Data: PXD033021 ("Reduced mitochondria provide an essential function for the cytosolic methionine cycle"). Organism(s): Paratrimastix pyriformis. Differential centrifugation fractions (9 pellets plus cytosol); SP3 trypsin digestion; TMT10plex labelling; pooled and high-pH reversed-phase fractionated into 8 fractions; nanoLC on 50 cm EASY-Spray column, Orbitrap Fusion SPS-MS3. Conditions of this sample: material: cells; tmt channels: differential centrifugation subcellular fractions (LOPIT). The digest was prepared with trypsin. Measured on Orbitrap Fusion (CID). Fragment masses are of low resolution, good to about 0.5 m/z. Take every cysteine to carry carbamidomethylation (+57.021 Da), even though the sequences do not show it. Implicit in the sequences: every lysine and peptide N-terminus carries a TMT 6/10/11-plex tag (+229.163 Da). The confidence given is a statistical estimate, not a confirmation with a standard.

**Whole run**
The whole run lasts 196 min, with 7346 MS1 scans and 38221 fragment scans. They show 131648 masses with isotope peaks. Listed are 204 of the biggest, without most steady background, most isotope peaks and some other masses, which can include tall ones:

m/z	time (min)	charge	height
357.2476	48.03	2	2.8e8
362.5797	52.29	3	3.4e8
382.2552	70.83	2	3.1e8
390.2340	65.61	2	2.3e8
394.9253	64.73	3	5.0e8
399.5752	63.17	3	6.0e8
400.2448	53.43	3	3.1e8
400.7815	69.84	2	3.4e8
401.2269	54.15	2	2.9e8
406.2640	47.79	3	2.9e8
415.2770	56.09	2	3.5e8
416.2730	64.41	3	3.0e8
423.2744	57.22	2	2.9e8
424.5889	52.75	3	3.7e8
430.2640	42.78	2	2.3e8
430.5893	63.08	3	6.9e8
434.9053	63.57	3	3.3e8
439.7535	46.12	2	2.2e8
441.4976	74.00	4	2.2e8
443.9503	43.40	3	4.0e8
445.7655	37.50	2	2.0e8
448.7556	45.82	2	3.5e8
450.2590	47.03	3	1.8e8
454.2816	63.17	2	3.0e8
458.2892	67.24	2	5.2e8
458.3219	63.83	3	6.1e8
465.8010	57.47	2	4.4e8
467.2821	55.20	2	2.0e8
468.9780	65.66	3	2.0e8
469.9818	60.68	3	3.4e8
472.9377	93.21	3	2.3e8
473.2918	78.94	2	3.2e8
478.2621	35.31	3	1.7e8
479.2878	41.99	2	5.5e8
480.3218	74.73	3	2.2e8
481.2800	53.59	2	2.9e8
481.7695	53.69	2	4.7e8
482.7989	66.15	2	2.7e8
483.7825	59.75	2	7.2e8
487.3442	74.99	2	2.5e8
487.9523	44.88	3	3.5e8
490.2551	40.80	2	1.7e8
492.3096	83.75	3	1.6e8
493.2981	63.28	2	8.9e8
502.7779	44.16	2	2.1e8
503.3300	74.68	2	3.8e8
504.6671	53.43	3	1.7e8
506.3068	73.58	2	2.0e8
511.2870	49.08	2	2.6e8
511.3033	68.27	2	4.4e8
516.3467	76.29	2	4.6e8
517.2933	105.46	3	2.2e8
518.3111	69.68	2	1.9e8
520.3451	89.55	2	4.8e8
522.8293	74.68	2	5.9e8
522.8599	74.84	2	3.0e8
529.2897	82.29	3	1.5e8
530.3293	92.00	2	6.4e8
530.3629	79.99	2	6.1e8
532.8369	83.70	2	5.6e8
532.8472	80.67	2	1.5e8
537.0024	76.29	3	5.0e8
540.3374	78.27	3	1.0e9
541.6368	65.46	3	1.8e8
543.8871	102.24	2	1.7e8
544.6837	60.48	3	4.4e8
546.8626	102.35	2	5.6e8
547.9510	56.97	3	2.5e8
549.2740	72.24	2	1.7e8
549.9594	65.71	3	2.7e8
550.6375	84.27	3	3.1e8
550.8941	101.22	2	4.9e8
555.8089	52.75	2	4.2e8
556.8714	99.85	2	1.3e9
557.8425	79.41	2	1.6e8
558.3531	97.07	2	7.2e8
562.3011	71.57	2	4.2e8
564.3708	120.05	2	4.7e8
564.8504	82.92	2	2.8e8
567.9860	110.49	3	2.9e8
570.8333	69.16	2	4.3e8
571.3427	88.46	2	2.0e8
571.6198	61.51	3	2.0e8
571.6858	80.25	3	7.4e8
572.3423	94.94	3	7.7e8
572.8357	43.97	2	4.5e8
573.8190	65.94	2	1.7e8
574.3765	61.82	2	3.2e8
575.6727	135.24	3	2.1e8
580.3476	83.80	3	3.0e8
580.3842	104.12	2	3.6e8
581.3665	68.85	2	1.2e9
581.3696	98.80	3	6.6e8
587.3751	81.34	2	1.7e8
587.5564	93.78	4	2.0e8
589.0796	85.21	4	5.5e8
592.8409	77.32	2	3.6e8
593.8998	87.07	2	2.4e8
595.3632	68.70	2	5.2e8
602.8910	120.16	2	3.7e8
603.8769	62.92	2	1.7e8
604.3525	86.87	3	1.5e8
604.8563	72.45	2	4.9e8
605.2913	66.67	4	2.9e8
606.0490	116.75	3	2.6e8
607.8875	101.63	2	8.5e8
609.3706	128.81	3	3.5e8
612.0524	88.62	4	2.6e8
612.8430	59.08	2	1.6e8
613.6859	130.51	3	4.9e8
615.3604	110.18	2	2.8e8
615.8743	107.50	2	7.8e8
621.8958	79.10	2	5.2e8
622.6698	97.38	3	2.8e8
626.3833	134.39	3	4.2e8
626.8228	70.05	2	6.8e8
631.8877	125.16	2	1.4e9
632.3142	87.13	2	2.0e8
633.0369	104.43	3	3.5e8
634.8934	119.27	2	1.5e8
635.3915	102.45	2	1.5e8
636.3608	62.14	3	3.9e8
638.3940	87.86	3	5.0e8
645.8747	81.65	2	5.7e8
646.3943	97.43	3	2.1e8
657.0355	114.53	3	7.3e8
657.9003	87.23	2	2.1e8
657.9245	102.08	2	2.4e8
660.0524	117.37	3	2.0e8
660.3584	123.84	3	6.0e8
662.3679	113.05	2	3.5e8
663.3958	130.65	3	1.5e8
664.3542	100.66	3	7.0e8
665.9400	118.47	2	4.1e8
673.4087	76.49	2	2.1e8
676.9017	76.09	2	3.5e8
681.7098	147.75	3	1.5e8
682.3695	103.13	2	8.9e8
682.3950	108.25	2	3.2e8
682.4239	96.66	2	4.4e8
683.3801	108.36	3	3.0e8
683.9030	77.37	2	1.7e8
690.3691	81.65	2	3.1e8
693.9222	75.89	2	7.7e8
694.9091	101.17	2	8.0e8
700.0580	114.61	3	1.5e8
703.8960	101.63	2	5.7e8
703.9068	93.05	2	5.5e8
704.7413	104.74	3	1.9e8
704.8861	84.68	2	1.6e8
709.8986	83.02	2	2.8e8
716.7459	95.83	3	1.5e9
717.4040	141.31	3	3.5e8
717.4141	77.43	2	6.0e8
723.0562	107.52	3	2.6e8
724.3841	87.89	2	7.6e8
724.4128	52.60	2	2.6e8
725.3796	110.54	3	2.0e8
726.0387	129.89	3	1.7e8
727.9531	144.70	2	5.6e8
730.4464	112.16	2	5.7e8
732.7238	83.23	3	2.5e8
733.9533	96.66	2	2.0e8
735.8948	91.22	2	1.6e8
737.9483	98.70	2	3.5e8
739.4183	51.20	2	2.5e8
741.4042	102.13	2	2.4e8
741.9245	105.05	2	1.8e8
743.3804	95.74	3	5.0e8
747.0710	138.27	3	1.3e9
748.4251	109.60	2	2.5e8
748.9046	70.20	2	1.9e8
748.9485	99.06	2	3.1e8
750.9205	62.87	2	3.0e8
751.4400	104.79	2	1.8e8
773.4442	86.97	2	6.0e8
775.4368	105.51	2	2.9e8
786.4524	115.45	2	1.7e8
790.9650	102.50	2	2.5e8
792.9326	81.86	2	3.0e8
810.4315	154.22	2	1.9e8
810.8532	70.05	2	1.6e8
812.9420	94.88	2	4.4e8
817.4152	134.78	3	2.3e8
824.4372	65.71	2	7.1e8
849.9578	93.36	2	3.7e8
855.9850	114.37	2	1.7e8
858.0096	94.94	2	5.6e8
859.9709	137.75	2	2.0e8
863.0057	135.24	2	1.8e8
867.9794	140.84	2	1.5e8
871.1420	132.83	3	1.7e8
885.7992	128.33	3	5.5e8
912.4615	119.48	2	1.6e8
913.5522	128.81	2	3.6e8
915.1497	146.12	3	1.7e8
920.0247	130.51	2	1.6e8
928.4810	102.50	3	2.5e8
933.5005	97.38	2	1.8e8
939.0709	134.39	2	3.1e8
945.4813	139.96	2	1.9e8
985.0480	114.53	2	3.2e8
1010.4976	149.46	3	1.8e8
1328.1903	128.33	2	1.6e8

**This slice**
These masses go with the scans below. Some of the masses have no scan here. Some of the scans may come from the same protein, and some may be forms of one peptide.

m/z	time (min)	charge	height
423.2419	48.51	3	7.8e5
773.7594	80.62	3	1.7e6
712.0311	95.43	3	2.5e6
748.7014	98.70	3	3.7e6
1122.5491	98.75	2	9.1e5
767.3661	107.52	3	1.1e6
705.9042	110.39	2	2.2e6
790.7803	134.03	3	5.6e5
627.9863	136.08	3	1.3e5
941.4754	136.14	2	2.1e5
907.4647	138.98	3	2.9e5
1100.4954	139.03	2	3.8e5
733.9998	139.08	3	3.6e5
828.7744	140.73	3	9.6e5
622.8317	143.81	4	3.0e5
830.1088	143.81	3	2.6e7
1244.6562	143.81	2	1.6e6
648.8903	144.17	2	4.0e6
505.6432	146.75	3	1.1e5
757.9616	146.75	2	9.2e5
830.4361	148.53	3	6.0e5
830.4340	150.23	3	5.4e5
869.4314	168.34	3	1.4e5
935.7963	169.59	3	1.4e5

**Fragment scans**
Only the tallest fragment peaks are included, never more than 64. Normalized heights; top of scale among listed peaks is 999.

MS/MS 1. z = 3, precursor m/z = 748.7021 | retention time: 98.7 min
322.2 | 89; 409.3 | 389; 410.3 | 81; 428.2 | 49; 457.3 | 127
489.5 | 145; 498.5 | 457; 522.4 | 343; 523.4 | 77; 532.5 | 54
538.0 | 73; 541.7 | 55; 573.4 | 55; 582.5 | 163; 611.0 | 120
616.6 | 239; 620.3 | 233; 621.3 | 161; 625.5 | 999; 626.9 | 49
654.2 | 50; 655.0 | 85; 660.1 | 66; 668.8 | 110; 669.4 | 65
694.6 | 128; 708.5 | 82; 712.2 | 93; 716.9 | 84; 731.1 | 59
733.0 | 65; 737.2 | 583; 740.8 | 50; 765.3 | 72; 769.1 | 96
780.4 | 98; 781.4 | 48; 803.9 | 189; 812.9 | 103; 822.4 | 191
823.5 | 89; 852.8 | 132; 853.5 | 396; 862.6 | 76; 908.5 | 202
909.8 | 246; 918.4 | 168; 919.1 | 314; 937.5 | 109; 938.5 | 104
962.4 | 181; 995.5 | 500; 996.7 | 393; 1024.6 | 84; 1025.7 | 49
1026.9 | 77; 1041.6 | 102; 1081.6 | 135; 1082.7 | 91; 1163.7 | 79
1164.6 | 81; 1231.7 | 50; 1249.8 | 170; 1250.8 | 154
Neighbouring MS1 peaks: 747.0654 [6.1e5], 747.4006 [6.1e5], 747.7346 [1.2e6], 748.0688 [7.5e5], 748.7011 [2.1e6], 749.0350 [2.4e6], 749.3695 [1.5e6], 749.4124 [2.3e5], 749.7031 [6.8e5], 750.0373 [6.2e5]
Peptide: QVYCQSPAGSDGGSVLSFR (0.99)
Source protein: EGF domain-specific O-linked N-acetylglucosamine transferase (PAPYR_4197, A0ABQ8UQH9)
Explained peaks: y2 +FR = 322.2, y3 +S = 409.3, y4 +L = 522.4, y6 +SV = 708.5, y7 +G = 765.3, y8 +G = 822.4, y9 +D = 937.5, y10 +S = 1024.6, y11 +G = 1081.6, y11 2+ = 541.7, y13 +PA = 1249.8, y13 2+ = 625.5, y14 2+ +S = 668.8, y15 2+ +Q = 733.0, b2 +QV = 457.3, b3 +Y = 620.3, b4 +C = 780.4, b5 +Q = 908.5, b6 +S = 995.5, b6 2+ = 498.5, b8 +PA = 1163.7, b8 2+ = 582.5, b9 2+ +G = 611.0, b10 2+ +S = 654.2, b11 2+ +D = 712.2, b13 2+ +GG = 769.1, b16 2+ +SVL = 918.4, b17 2+ +S = 962.4, y11-H2O 2+ = 532.5, y13-H2O 2+ = 616.6, b16-H2O 2+ = 909.8, y3 isotope = 410.3, y4 isotope = 523.4, b4 isotope = 781.4, y8 isotope = 823.5, b6 isotope = 996.7, y10 isotope = 1025.7, y11 isotope = 1082.7, y13 isotope = 1250.8

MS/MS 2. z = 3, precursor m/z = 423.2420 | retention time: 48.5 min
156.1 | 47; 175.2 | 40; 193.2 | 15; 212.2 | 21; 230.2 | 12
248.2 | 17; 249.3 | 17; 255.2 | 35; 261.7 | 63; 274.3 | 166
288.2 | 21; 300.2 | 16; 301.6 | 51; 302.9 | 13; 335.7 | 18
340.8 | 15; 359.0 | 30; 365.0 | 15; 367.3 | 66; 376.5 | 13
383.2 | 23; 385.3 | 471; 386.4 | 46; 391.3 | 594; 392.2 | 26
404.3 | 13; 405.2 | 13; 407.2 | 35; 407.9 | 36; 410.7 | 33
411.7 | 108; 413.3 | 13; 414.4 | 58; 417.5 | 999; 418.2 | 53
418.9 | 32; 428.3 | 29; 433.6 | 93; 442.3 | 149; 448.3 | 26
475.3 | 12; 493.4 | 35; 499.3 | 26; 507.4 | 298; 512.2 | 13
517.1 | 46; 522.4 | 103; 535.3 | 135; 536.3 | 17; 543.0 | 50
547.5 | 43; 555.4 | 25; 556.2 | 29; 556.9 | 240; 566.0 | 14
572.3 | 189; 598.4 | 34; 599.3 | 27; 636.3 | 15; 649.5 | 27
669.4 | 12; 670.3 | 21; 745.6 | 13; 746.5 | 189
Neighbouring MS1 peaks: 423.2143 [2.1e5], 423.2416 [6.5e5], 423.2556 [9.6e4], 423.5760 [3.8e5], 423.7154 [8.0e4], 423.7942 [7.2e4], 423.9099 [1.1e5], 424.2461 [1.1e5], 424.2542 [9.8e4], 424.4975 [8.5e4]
Peptide: AFSPNHPIR (0.99)
Source protein: EGF domain-specific O-linked N-acetylglucosamine transferase (PAPYR_4197, A0ABQ8UQH9)
Explained peaks: y1 +R = 175.2, y2 +I = 288.2, y3 +P = 385.3, y4 +H = 522.4, y4 2+ = 261.7, y7 3+ +SPN = 274.3, b2 +AF = 448.3, b3 +S = 535.3, b5 +PN = 746.5, b6 2+ +H = 442.3, b8 2+ +PI = 547.5, a3 = 507.4, precursor-H2O 3+ = 417.5, y3 isotope = 386.4, b3 isotope = 536.3

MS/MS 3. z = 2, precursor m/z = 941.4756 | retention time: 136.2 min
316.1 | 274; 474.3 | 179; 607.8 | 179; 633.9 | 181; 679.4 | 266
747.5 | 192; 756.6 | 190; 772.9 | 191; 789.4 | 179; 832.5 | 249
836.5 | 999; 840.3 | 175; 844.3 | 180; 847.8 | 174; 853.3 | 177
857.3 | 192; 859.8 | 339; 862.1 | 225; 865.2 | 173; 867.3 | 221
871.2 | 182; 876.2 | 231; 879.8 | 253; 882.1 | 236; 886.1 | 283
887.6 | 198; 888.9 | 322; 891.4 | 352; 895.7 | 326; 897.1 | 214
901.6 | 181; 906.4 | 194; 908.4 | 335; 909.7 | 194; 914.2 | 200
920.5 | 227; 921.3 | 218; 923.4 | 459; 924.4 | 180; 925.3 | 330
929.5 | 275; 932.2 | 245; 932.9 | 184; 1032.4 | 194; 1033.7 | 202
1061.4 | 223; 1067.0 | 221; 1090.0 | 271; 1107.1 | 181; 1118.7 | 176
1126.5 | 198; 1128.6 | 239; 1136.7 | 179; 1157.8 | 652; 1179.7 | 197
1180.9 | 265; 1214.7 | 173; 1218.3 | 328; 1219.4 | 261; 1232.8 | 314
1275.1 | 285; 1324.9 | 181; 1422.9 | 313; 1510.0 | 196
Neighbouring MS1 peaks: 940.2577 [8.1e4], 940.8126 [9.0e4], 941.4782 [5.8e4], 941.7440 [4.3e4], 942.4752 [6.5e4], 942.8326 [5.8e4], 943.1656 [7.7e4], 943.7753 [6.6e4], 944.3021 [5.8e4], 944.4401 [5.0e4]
Peptide: ATFTPLTAQDFSGPAE (0.90)
Source protein: Uncharacterized protein (PAPYR_6508, A0ABQ8UHC5)
Explained peaks: y3 +PAE = 316.1, y12 = 1232.8, b5 = 747.5, b11 = 1422.9, b12 +S = 1510.0, y12-H2O = 1214.7, y8-H2O or a6 = 832.5, precursor-H2O 2+ = 932.9

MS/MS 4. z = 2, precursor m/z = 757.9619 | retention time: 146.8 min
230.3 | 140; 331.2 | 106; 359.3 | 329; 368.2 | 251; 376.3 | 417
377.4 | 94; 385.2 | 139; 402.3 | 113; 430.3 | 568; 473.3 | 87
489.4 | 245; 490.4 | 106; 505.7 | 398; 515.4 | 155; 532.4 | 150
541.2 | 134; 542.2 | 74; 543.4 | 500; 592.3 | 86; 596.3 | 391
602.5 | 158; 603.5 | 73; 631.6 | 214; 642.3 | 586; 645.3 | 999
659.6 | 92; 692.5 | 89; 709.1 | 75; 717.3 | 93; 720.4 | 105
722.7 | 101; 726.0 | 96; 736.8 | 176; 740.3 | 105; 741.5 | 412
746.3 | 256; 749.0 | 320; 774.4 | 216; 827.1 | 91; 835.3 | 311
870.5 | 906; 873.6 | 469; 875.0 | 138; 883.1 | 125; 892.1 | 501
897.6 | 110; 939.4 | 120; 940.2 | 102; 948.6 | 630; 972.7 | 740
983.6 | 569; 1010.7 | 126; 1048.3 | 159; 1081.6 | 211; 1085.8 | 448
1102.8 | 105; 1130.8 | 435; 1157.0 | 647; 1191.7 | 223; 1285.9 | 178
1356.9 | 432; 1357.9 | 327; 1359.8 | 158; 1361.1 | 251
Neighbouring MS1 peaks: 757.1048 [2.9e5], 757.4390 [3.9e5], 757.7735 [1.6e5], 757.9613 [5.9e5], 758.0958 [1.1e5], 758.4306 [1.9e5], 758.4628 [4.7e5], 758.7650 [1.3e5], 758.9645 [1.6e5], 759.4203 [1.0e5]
Peptide: EAIVVELFPLR (0.99)
Source protein: EGF domain-specific O-linked N-acetylglucosamine transferase (PAPYR_4197, A0ABQ8UQH9)
Explained peaks: y3 +PLR = 385.2, y4 +F = 532.4, y5 +L = 645.3, y6 +E = 774.4, y7 +V = 873.6, y8 +V = 972.7, y9 +I = 1085.8, b1 +E = 359.3, b2 +A = 430.3, b3 +I = 543.4, b4 +V = 642.3, b5 +V = 741.5, b6 +E = 870.5, b7 +L = 983.6, b8 +F = 1130.8, y3-NH3 = 368.2, a1 = 331.2, a2 = 402.3, a8 = 1102.8, a3 or y4-NH3 = 515.4, precursor-H2O 2+ = 749.0

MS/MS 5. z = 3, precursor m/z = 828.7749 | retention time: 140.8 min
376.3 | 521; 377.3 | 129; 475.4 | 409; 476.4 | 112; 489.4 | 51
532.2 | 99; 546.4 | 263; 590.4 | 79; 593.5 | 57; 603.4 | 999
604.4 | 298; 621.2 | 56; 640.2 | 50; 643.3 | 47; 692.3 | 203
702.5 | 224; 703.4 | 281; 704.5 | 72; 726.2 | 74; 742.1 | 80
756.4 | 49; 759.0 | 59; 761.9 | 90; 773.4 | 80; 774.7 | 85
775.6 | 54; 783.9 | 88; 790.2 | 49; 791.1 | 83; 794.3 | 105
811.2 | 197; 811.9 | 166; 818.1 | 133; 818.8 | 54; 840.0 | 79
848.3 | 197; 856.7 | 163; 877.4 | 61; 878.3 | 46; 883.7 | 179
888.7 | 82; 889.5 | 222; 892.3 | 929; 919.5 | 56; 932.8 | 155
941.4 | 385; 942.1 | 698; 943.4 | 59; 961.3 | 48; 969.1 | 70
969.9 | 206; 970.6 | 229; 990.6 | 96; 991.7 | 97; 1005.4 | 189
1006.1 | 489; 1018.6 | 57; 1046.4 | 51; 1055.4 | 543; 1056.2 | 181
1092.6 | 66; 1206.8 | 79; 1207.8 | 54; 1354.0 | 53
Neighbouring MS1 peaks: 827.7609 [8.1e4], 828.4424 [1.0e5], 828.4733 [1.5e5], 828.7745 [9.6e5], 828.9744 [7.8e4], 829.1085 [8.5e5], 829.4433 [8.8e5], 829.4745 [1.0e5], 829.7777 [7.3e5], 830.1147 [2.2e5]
Peptide: QMTISSLTDFENDAVGAVK (0.99)
Source protein: Uncharacterized protein (PAPYR_6508, A0ABQ8UHC5)
Explained peaks: y1 +K = 376.3, y2 +V = 475.4, y3 +A = 546.4, y4 +G = 603.4, y5 +V = 702.5, y14 2+ = 848.3, b2 +QM = 489.4, b3 +T = 590.4, b4 +I = 703.4, b6 +SS = 877.4, b7 +L = 990.6, b11 2+ = 742.1, b13 2+ +ND = 856.7, b14 2+ +A = 892.3, b15 2+ +V = 941.4, b16 2+ +G = 969.9, b17 2+ +A = 1005.4, b18 2+ +V = 1055.4, y6-NH3 = 756.4, b5-NH3 or y6 = 773.4, y1 isotope = 377.3, y2 isotope = 476.4, y4 isotope = 604.4, b4 isotope = 704.5

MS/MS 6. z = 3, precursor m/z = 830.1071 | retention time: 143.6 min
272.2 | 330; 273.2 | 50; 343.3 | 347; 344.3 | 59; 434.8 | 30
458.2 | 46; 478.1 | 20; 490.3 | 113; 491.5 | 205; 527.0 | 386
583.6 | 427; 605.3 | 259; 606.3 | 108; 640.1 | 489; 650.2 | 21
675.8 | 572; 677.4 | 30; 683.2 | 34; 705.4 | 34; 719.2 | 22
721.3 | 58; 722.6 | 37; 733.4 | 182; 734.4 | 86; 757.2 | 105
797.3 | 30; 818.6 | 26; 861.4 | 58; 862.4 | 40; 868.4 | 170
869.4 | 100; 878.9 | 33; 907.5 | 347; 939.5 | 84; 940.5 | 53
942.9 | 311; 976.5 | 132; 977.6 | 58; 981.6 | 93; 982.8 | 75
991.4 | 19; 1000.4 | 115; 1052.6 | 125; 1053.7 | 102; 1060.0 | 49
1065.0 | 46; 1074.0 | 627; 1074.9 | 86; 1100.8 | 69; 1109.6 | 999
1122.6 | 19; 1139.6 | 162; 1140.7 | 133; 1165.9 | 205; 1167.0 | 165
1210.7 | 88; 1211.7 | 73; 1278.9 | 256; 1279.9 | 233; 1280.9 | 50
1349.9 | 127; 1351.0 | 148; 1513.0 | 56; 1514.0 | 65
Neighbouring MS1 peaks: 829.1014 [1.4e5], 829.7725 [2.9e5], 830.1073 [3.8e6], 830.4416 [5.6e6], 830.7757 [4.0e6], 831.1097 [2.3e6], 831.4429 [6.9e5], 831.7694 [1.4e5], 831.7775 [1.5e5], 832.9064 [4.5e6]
Peptide: IDPQGQIALLAYDQGADFAPR (0.99)
Source protein: Uncharacterized protein (PAPYR_6508, A0ABQ8UHC5)
Explained peaks: y2 +PR = 272.2, y4 +FA = 490.3, y5 +D = 605.3, y7 +GA = 733.4, y8 +Q = 861.4, y9 +D = 976.5, y10 +Y = 1139.6, y11 +A = 1210.7, y13 2+ +LL = 719.2, b2 +ID = 458.2, b6 = 868.4, b7 +I = 981.6, b7 2+ = 491.5, b8 +A = 1052.6, b8 2+ = 527.0, b9 +L = 1165.9, b9 2+ = 583.6, b10 +L = 1278.9, b10 2+ = 640.1, b11 +A = 1349.9, b11 2+ = 675.8, b12 +Y = 1513.0, b12 2+ = 757.2, b14 2+ +DQ = 878.9, b15 2+ +G = 907.5, b16 2+ +A = 942.9, b17 2+ +D = 1000.4, b5-H2O = 722.6, y3 or b1 = 343.3, y20 2+ or b18 2+ = 1074.0, y5 isotope = 606.3, y7 isotope = 734.4, y8 isotope = 862.4, b6 isotope = 869.4, y9 isotope = 977.6, b8 isotope = 1053.7, y10 isotope = 1140.7, b9 isotope = 1167.0, y11 isotope = 1211.7, b10 isotope = 1279.9, b12 isotope = 1514.0

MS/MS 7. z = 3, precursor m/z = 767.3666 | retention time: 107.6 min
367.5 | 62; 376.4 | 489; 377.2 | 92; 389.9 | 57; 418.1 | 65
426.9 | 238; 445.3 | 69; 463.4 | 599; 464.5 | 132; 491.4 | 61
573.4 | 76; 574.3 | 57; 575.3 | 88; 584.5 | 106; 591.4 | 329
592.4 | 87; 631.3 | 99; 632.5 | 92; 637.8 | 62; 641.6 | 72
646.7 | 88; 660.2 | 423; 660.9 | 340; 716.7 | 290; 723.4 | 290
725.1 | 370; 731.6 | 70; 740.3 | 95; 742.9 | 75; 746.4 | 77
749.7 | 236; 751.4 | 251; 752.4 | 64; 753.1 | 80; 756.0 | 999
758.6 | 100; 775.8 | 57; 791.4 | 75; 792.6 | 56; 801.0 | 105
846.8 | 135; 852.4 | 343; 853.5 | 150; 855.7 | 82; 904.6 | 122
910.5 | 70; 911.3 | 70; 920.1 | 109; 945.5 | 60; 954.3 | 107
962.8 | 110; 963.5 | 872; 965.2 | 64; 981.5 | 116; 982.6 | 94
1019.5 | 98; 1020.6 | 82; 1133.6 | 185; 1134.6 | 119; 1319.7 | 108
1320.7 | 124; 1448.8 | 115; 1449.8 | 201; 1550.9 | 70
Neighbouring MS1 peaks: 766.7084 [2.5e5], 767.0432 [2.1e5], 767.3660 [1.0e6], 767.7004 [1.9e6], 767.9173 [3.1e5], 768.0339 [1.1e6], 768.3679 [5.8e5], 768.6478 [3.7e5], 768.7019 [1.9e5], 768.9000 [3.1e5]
Peptide: SQWCLDNWETCQSK (0.99)
Source protein: Uncharacterized protein (PAPYR_6508, A0ABQ8UHC5)
Explained peaks: y1 +K = 376.4, y2 +S = 463.4, y3 +Q = 591.4, y4 +C = 751.4, y5 +T = 852.4, y5 2+ = 426.9, y6 +E = 981.5, y6 2+ = 491.4, y7 2+ +W = 584.5, y8 2+ +N = 641.6, b3 +SQW = 631.3, b4 +C = 791.4, b5 +L = 904.6, b6 +D = 1019.5, b7 +N = 1133.6, b8 +W = 1319.7, b8 2+ = 660.2, b9 +E = 1448.8, b9 2+ = 725.1, b11 2+ +TC = 855.7, b13 2+ +QS = 962.8, y3-H2O = 573.4, y7-H2O 2+ = 575.3, y10-H2O 2+ = 746.4, b12-H2O 2+ = 910.5, y1 isotope = 377.2, y2 isotope = 464.5, y3 isotope = 592.4, y4 isotope = 752.4, y5 isotope = 853.5, b7 isotope = 1134.6

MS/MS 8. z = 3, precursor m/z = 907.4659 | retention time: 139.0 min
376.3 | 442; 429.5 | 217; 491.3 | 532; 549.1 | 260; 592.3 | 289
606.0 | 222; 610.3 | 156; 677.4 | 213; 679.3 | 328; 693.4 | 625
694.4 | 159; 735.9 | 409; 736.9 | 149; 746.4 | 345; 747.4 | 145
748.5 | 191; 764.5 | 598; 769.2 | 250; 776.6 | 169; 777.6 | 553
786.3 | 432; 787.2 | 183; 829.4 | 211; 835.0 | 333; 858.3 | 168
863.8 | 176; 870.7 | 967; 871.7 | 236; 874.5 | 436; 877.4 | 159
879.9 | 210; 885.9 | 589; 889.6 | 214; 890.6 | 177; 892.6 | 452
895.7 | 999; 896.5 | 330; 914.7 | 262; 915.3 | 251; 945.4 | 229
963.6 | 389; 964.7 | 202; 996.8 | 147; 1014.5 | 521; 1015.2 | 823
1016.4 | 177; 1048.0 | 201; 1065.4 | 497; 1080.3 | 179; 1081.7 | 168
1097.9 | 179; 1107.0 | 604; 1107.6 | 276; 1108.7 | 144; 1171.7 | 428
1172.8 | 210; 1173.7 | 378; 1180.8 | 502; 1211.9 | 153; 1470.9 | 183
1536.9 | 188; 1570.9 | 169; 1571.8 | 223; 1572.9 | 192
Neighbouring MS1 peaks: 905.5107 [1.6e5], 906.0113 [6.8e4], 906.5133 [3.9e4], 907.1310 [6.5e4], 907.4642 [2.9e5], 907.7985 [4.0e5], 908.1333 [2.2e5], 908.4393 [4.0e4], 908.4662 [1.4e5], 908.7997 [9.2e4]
Peptide: QAPEMQQEWLTWAQATTDK (0.99)
Source protein: Uncharacterized protein (PAPYR_6508, A0ABQ8UHC5)
Explained peaks: y1 +K = 376.3, y2 +D = 491.3, y3 +T = 592.3, y4 +T = 693.4, y5 +A = 764.5, y6 +Q = 892.6, y7 +A = 963.6, y16 2+ = 1097.9, b8 = 1171.7, b9 2+ +W = 679.3, b10 +L = 1470.9, b10 2+ = 735.9, b11 +T = 1571.8, b12 2+ +W = 879.9, b13 2+ +A = 915.3, b15 2+ +QA = 1014.5, b16 2+ +T = 1065.4, b6-H2O = 896.5, b11-H2O 2+ = 777.6, b12-H2O 2+ = 870.7, b5 or b11 2+ = 786.3, y4 isotope = 694.4, y7 isotope = 964.7, b8 isotope = 1172.8, b11 isotope = 1572.9

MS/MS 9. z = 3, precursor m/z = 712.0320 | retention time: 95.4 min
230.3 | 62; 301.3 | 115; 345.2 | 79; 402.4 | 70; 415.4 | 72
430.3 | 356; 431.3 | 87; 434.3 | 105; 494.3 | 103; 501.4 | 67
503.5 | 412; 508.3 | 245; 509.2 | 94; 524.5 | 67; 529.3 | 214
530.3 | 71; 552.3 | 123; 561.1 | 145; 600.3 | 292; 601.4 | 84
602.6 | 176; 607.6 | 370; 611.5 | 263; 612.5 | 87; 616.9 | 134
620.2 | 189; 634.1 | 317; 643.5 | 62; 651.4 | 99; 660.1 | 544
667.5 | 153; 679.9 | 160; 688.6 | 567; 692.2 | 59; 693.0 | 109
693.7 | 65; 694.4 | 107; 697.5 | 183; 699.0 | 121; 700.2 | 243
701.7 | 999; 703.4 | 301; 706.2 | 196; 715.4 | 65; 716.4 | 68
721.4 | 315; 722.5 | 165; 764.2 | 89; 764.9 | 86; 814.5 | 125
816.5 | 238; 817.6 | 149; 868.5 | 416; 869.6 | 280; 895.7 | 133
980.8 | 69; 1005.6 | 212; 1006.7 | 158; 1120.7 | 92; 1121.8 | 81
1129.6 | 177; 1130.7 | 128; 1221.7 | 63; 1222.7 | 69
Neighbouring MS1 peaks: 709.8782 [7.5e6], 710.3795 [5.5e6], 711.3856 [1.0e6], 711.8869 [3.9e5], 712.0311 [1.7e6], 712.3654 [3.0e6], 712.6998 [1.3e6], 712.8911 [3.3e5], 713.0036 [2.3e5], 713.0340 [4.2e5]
Peptide: AEVADTPTDHFNVYLGR (0.99)
Source protein: Peptidase M10 metallopeptidase domain-containing protein (PAPYR_5, A0ABQ8UW57)
Explained peaks: y3 +LGR = 345.2, y4 +Y = 508.3, y6 +NV = 721.4, y7 +F = 868.5, y8 +H = 1005.6, y8 2+ = 503.5, y9 +D = 1120.7, y9 2+ = 561.1, y10 +T = 1221.7, y10 2+ = 611.5, y11 2+ +P = 660.1, b1 +A = 301.3, b2 +E = 430.3, b3 +V = 529.3, b4 +A = 600.3, b5 +D = 715.4, b6 +T = 816.5, b9 +PTD = 1129.6, b10 2+ +H = 634.1, b14 2+ = 895.7, b16 2+ +LG = 980.8, y6-H2O = 703.4, a2 = 402.4, a3 = 501.4, precursor-H2O 3+ = 706.2, b2 isotope = 431.3, y4 isotope = 509.2, b3 isotope = 530.3, b4 isotope = 601.4, y6 isotope = 722.5, b6 isotope = 817.6, y7 isotope = 869.6, y8 isotope = 1006.7, y9 isotope = 1121.8, b9 isotope = 1130.7

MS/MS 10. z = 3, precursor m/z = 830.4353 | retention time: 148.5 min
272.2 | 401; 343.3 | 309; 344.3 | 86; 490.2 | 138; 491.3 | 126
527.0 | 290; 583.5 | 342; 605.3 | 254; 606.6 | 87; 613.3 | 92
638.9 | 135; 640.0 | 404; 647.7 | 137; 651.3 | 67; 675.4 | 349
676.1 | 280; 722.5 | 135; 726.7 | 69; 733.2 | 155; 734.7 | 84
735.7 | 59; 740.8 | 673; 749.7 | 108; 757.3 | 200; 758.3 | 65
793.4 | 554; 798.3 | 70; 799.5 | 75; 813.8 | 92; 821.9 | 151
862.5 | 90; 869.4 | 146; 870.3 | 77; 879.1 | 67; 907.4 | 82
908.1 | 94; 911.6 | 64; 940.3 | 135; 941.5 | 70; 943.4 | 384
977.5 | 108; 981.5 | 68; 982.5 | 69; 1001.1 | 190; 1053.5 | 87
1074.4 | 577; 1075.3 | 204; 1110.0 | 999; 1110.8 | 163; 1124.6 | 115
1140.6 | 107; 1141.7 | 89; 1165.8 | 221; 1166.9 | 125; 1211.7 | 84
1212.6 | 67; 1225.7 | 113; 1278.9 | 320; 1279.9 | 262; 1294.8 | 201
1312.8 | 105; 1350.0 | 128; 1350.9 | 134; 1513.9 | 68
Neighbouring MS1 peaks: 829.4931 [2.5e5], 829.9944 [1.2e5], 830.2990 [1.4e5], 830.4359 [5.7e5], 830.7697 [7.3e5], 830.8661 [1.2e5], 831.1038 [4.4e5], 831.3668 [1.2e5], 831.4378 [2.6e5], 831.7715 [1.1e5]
Against scan 6, the neutral mass is about 0.98 Da heavier. The peaks in common include that scan's b11 2+, b12 2+, b14 2+, b15 2+, y2, y4, y5 and y7.
Peptide: IDPQGQIALLAYDQ[Deamidated]GADFAPR (0.98)
Source protein: Uncharacterized protein (PAPYR_6508, A0ABQ8UHC5)
Explained peaks: y2 +PR = 272.2, y4 +FA = 490.2, y5 +D = 605.3, y7 +GA = 733.2, y8 +Q[Deamidated] = 862.5, y9 +D = 977.5, y10 +Y = 1140.6, y11 +A = 1211.7, y11 2+ = 606.6, b7 = 981.5, b9 +AL = 1165.8, b9 2+ = 583.5, b10 +L = 1278.9, b10 2+ = 640.0, b11 +A = 1350.0, b11 2+ = 675.4, b12 2+ +Y = 757.3, b14 2+ +DQ[Deamidated] = 879.1, b15 2+ +G = 907.4, b16 2+ +A = 943.4, b19 2+ +DFA = 1110.0, b5-H2O = 722.5, y3 or b1 = 343.3, b18 2+ or y20 2+ = 1074.4, y10 isotope = 1141.7, b9 isotope = 1166.9, y11 isotope = 1212.6, b10 isotope = 1279.9, b11 isotope = 1350.9

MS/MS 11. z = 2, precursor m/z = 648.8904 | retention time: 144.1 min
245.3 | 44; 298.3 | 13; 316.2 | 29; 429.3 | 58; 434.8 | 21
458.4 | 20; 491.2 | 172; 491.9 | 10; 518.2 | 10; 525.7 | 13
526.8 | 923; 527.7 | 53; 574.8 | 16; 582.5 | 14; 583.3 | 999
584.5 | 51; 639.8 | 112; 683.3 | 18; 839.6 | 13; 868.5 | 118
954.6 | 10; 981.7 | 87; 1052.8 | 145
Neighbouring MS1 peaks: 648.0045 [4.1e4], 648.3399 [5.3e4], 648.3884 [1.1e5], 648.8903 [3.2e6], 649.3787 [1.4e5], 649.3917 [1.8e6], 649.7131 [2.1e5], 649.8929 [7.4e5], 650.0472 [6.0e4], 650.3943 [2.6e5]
Against scan 6, the neutral mass is about 1191.53 Da lighter. Shared peaks include that scan's b2, b6, b7 and b8.
Peptide: IDPQGQIALL (0.99)
Source protein: Uncharacterized protein (PAPYR_6508, A0ABQ8UHC5)
Explained peaks: y2 +LL = 245.3, y3 +A = 316.2, y4 +I = 429.3, b2 +ID = 458.4, b6 = 868.5, b7 +I = 981.7, b8 +A = 1052.8, y3-H2O = 298.3, precursor-H2O 2+ = 639.8

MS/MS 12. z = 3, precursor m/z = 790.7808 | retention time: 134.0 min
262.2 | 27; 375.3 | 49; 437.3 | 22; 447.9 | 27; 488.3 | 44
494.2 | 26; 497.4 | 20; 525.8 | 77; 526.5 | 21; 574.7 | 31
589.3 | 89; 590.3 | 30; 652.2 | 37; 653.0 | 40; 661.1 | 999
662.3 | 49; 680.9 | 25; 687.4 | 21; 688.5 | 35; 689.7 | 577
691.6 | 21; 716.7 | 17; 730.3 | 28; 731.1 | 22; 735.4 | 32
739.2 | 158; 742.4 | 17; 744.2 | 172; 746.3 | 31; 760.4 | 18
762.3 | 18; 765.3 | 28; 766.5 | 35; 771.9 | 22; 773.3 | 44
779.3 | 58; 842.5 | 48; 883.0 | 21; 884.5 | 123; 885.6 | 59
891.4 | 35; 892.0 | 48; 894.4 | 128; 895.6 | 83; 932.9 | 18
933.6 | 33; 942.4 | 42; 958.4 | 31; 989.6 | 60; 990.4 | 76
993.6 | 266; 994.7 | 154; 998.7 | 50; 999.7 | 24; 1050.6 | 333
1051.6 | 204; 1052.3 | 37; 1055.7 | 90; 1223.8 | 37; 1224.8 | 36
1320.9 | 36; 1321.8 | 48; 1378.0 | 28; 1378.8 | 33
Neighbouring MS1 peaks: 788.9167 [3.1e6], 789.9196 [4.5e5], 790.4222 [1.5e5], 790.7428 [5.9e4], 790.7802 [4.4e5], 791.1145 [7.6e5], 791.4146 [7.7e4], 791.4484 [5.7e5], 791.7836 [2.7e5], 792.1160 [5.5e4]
Peptide: YTGTLEVGPPQNPVVTIISR (0.99)
Source protein: EGF domain-specific O-linked N-acetylglucosamine transferase (PAPYR_4197, A0ABQ8UQH9)
Explained peaks: y2 +SR = 262.2, y3 +I = 375.3, y4 +I = 488.3, y5 +T = 589.3, y6 +V = 688.5, y8 +PV = 884.5, y11 +PQN = 1223.8, y12 2+ +P = 661.1, y13 2+ +G = 689.7, y14 2+ +V = 739.2, b2 +YT = 494.2, b5 +GTL = 765.3, b6 +E = 894.4, b7 +V = 993.6, b8 +G = 1050.6, b12 2+ = 744.2, y5 isotope = 590.3, y8 isotope = 885.6, b6 isotope = 895.6, b7 isotope = 994.7, b8 isotope = 1051.6, y11 isotope = 1224.8

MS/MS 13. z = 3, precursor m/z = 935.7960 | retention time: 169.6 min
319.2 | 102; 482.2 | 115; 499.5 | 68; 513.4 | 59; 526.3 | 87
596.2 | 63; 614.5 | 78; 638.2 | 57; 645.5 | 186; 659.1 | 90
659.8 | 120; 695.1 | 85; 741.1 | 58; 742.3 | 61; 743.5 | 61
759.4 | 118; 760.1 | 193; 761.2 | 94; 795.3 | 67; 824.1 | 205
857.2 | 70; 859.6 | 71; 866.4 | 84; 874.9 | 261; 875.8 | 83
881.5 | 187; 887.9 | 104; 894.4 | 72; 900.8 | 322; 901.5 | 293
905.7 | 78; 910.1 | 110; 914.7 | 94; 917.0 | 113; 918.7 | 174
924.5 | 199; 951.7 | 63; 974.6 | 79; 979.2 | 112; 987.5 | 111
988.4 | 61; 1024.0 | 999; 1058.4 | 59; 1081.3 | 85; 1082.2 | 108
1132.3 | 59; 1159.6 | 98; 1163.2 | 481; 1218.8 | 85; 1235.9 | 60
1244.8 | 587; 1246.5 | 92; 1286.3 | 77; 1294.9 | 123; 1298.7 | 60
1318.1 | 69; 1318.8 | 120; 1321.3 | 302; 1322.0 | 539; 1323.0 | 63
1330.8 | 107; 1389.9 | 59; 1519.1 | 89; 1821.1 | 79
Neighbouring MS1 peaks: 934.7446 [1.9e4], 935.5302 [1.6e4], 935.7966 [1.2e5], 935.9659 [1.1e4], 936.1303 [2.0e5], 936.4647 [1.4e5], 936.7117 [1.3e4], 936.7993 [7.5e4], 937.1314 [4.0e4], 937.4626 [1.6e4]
Peptide: LVETQLSSMVAEETAQVDYYTAQ (0.90)
Source protein: Uncharacterized protein (PAPYR_6508, A0ABQ8UHC5)
Explained peaks: y3 +TAQ = 319.2, y4 +Y = 482.2, y5 +Y = 645.5, y7 +VD = 859.6, y8 +Q = 987.5, y9 +A = 1058.4, y10 +T = 1159.6, b9 = 1218.8, b11 2+ +VA = 695.1, b12 2+ +E = 759.4, b13 2+ +E = 824.1, b14 2+ +T = 874.9, b15 2+ +A = 910.1, b17 2+ +QV = 1024.0, b18 2+ +D = 1081.3, b21 2+ +YYT = 1294.9, y6-H2O = 742.3, y16-H2O 2+ = 894.4, b15-H2O 2+ = 900.8, b22-H2O 2+ = 1321.3, y8 isotope = 988.4

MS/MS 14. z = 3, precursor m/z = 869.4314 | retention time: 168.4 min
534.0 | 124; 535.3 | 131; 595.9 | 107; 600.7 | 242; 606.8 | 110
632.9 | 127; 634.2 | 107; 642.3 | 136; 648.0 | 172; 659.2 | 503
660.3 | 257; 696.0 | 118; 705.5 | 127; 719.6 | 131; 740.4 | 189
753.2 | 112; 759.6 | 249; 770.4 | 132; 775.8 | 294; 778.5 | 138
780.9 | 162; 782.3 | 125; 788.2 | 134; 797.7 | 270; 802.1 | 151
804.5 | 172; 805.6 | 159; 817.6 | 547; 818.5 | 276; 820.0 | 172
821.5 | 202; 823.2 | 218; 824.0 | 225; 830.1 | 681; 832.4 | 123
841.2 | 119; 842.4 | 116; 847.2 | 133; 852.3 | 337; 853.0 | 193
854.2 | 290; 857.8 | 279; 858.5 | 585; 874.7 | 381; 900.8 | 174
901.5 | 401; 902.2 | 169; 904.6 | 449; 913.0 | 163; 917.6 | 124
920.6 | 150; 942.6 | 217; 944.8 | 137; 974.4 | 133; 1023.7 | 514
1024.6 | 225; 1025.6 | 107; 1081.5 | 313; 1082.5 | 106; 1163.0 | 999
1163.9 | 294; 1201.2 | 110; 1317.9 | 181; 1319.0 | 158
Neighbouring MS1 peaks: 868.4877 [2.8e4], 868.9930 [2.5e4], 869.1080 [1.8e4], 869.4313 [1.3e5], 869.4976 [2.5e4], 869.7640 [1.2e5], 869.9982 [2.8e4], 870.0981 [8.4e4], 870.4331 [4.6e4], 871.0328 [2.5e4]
Relative to scan 13, this peptide measures about 199.09 Da lighter. Recurring here: scan 13's b12 2+, b13 2+, b14 2+, b17 2+ and b18 2+. Shifted by that mass: that scan's y8 to 788.2 (y6 here).
Peptide: LVETQLSSMVAEETAQVDYYT (0.60)
Source protein: Uncharacterized protein (PAPYR_6508, A0ABQ8UHC5), if the peptide is right
Explained peaks: y6 = 788.2, b10 = 1317.9, b10 2+ = 659.2, b12 2+ +AE = 759.6, b13 2+ +E = 824.0, b14 2+ +T = 874.7, b17 2+ +AQV = 1023.7, b18 2+ +D = 1081.5, b19 2+ +Y = 1163.0, y5-H2O = 642.3, y6-H2O = 770.4, b10 isotope = 1319.0

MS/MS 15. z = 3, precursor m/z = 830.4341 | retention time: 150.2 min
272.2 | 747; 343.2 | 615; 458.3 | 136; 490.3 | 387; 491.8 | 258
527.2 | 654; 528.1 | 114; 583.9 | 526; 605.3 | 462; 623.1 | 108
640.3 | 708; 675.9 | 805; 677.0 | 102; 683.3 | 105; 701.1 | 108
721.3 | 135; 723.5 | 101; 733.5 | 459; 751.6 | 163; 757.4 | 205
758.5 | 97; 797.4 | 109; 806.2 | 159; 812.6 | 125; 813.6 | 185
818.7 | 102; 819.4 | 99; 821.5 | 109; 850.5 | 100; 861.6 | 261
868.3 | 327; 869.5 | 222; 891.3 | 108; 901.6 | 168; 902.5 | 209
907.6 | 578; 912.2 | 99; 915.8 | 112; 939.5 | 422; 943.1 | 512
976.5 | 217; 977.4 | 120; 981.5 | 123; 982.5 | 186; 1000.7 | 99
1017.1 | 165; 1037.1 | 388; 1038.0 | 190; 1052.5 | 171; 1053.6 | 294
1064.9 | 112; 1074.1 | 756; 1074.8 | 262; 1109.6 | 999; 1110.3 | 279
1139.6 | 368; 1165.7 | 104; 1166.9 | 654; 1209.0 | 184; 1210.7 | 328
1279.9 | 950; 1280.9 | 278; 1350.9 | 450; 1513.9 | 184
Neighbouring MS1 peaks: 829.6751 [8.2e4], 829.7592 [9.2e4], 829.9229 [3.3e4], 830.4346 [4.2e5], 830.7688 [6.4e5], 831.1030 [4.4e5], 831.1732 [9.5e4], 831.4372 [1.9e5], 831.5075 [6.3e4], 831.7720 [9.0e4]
Same precursor as scan 10, but 2 min later. A modification may sit on another residue here, which would move the fragments between the two sites. Recurring here: scan 10's b12 2+, b15 2+, b16 2+, b19 2+, y2, y4, y5 and y7.
Peptide: IDPQGQ[Deamidated]IALLAYDQGADFAPR (0.75) or IDPQ[Deamidated]GQIALLAYDQGADFAPR (0.20)
Source protein: Uncharacterized protein (PAPYR_6508, A0ABQ8UHC5)
Explained peaks (best match): y2 +PR = 272.2, y4 +FA = 490.3, y5 +D = 605.3, y7 +GA = 733.5, y8 +Q = 861.6, y9 +D = 976.5, y10 +Y = 1139.6, y11 +A = 1210.7, b2 +ID = 458.3, b4 +PQ = 683.3, b7 +GQ[Deamidated]I = 982.5, b8 +A = 1053.6, b9 +L = 1166.9, b10 +L = 1279.9, b10 2+ = 640.3, b11 +A = 1350.9, b11 2+ = 675.9, b12 +Y = 1513.9, b12 2+ = 757.4, b15 2+ +DQG = 907.6, b16 2+ +A = 943.1, b17 2+ +D = 1000.7, b19 2+ +FA = 1109.6, b5-NH3 = 723.5, b13-H2O 2+ = 806.2, y3 or b1 = 343.2, y20 2+ or b18 2+ = 1074.1, y9 isotope = 977.4, b10 isotope = 1280.9

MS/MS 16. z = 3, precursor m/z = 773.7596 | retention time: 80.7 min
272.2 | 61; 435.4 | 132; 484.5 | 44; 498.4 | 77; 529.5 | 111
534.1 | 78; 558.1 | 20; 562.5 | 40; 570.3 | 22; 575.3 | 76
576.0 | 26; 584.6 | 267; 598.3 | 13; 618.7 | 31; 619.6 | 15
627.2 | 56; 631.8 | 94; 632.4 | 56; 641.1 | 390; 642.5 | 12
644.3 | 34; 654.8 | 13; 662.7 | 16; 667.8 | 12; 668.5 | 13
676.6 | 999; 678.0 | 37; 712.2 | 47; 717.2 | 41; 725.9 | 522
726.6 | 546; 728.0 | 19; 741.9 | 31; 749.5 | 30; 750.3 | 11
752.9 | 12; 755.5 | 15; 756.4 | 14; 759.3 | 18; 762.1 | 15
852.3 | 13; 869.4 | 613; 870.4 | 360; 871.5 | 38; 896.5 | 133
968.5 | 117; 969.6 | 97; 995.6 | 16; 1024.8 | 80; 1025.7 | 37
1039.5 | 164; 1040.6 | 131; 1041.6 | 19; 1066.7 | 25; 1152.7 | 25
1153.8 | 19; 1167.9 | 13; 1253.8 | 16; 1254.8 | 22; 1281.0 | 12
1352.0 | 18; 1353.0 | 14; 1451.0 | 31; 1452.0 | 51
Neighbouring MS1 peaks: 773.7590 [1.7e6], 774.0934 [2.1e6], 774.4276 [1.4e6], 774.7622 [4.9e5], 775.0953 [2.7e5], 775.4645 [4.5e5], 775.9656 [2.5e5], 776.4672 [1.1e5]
Peptide: RNPSTPLATIAVPQDQEPR (0.99)
Source protein: THO complex subunit 3 (PAPYR_6335, A0ABQ8UFN9)
Explained peaks: y2 +PR = 272.2, y5 +DQE = 644.3, y7 +PQ = 869.4, y7 2+ = 435.4, y8 +V = 968.5, y9 +A = 1039.5, y10 +I = 1152.7, b7 = 995.6, b7 2+ = 498.4, b8 +A = 1066.7, b9 2+ +T = 584.6, b10 2+ +I = 641.1, b11 2+ +A = 676.6, b12 +V = 1451.0, b12 2+ = 725.9, b15 2+ +PQD = 896.5, b17 2+ +QE = 1024.8, b9-H2O 2+ = 575.3, b10-H2O 2+ = 631.8, y7 isotope = 870.4, y9 isotope = 1040.6, y10 isotope = 1153.8

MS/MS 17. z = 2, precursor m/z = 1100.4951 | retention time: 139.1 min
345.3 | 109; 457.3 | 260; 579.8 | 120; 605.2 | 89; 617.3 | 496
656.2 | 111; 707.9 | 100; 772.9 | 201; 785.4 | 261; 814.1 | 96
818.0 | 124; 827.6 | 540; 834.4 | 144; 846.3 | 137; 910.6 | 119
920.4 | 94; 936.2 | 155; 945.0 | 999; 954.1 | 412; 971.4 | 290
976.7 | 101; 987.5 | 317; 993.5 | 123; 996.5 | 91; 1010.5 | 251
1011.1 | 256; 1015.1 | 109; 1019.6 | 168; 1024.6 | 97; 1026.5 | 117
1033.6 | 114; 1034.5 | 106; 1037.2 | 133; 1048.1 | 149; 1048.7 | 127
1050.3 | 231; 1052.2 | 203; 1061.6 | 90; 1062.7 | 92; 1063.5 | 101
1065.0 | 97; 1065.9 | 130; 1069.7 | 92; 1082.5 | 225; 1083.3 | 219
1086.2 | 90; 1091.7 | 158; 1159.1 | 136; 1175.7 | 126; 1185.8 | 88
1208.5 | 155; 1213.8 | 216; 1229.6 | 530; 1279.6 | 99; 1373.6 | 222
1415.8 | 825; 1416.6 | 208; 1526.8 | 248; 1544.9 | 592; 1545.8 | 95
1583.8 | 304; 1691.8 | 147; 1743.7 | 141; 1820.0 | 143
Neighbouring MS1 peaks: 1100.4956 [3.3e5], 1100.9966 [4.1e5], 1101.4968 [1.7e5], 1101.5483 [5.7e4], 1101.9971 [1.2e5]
Peptide: QVCPLCNGAWEFQSMGS (0.99)
Source protein: RING-box protein 1a (PAPYR_12508, A0ABQ8U423)
Explained peaks: y6 = 656.2, y7 +E = 785.4, y8 +W = 971.4, y11 +NGA = 1213.8, y12 +C = 1373.6, y14 +PL = 1583.8, y15 +C = 1743.7, b2 +QV = 457.3, b3 +C = 617.3, b5 +PL = 827.6, b6 +C = 987.5, b9 +NGA = 1229.6, b10 +W = 1415.8, b11 +E = 1544.9, b12 +F = 1691.8, b13 +Q = 1820.0, y9-H2O = 1024.6, y10-NH3 = 1082.5, b11-H2O = 1526.8, precursor-H2O 2+ = 1091.7, b10 isotope = 1416.6, b11 isotope = 1545.8

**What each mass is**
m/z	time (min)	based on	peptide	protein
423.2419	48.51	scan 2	AFSPNHPIR	EGF domain-specific O-linked N-acetylglucosamine transferase (A0ABQ8UQH9)
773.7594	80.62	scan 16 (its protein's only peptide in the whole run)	RNPSTPLATIAVPQDQEPR	THO complex subunit 3 (A0ABQ8UFN9) (rests on one peptide)
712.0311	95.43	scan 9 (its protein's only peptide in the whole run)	AEVADTPTDHFNVYLGR	Peptidase M10 metallopeptidase domain-containing protein (A0ABQ8UW57) (rests on one peptide)
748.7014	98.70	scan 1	QVYCQSPAGSDGGSVLSFR	EGF domain-specific O-linked N-acetylglucosamine transferase (A0ABQ8UQH9)
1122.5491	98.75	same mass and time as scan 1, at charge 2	QVYCQSPAGSDGGSVLSFR	EGF domain-specific O-linked N-acetylglucosamine transferase (A0ABQ8UQH9)
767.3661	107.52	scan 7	SQWCLDNWETCQSK	Uncharacterized protein (A0ABQ8UHC5)
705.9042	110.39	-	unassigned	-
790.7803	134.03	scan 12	YTGTLEVGPPQNPVVTIISR	EGF domain-specific O-linked N-acetylglucosamine transferase (A0ABQ8UQH9)
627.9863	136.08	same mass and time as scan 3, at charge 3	ATFTPLTAQDFSGPAE	Uncharacterized protein (A0ABQ8UHC5)
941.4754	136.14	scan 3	ATFTPLTAQDFSGPAE	Uncharacterized protein (A0ABQ8UHC5)
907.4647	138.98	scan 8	QAPEMQQEWLTWAQATTDK	Uncharacterized protein (A0ABQ8UHC5)
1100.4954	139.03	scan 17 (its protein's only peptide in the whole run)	QVCPLCNGAWEFQSMGS	RING-box protein 1a (A0ABQ8U423) (rests on one peptide)
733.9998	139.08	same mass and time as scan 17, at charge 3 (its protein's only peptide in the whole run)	QVCPLCNGAWEFQSMGS	RING-box protein 1a (A0ABQ8U423) (rests on one peptide)
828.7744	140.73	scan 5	QMTISSLTDFENDAVGAVK	Uncharacterized protein (A0ABQ8UHC5)
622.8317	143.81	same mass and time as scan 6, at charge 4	IDPQGQIALLAYDQGADFAPR	Uncharacterized protein (A0ABQ8UHC5)
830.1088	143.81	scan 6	IDPQGQIALLAYDQGADFAPR	Uncharacterized protein (A0ABQ8UHC5)
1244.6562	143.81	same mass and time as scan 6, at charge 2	IDPQGQIALLAYDQGADFAPR	Uncharacterized protein (A0ABQ8UHC5)
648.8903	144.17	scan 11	IDPQGQIALL	Uncharacterized protein (A0ABQ8UHC5)
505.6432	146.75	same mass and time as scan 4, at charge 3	EAIVVELFPLR	EGF domain-specific O-linked N-acetylglucosamine transferase (A0ABQ8UQH9)
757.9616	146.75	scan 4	EAIVVELFPLR	EGF domain-specific O-linked N-acetylglucosamine transferase (A0ABQ8UQH9)
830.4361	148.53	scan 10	IDPQGQIALLAYDQ[Deamidated]GADFAPR	Uncharacterized protein (A0ABQ8UHC5)
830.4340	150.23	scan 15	IDPQGQ[Deamidated]IALLAYDQGADFAPR (site uncertain)	Uncharacterized protein (A0ABQ8UHC5)
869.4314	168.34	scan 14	LVETQLSSMVAEETAQVDYYT (uncertain)	Uncharacterized protein (A0ABQ8UHC5), if the peptide is right
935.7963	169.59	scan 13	LVETQLSSMVAEETAQVDYYTAQ	Uncharacterized protein (A0ABQ8UHC5)

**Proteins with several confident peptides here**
- Scans 1, 2, 4 and 12: 4 peptides of EGF domain-specific O-linked N-acetylglucosamine transferase (PAPYR_4197, A0ABQ8UQH9). These scans cover residues 152-170, 350-358, 422-441 and 511-521 of its 601 residues.
- Scans 3, 5, 6, 7, 8, 10, 11, 13 and 15: 7 peptides of Uncharacterized protein (PAPYR_6508, A0ABQ8UHC5). These scans cover residues 128-160, 166-186, 210-232, 273-291 and 441-456 of its 456 residues. Scan 14 may belong here too.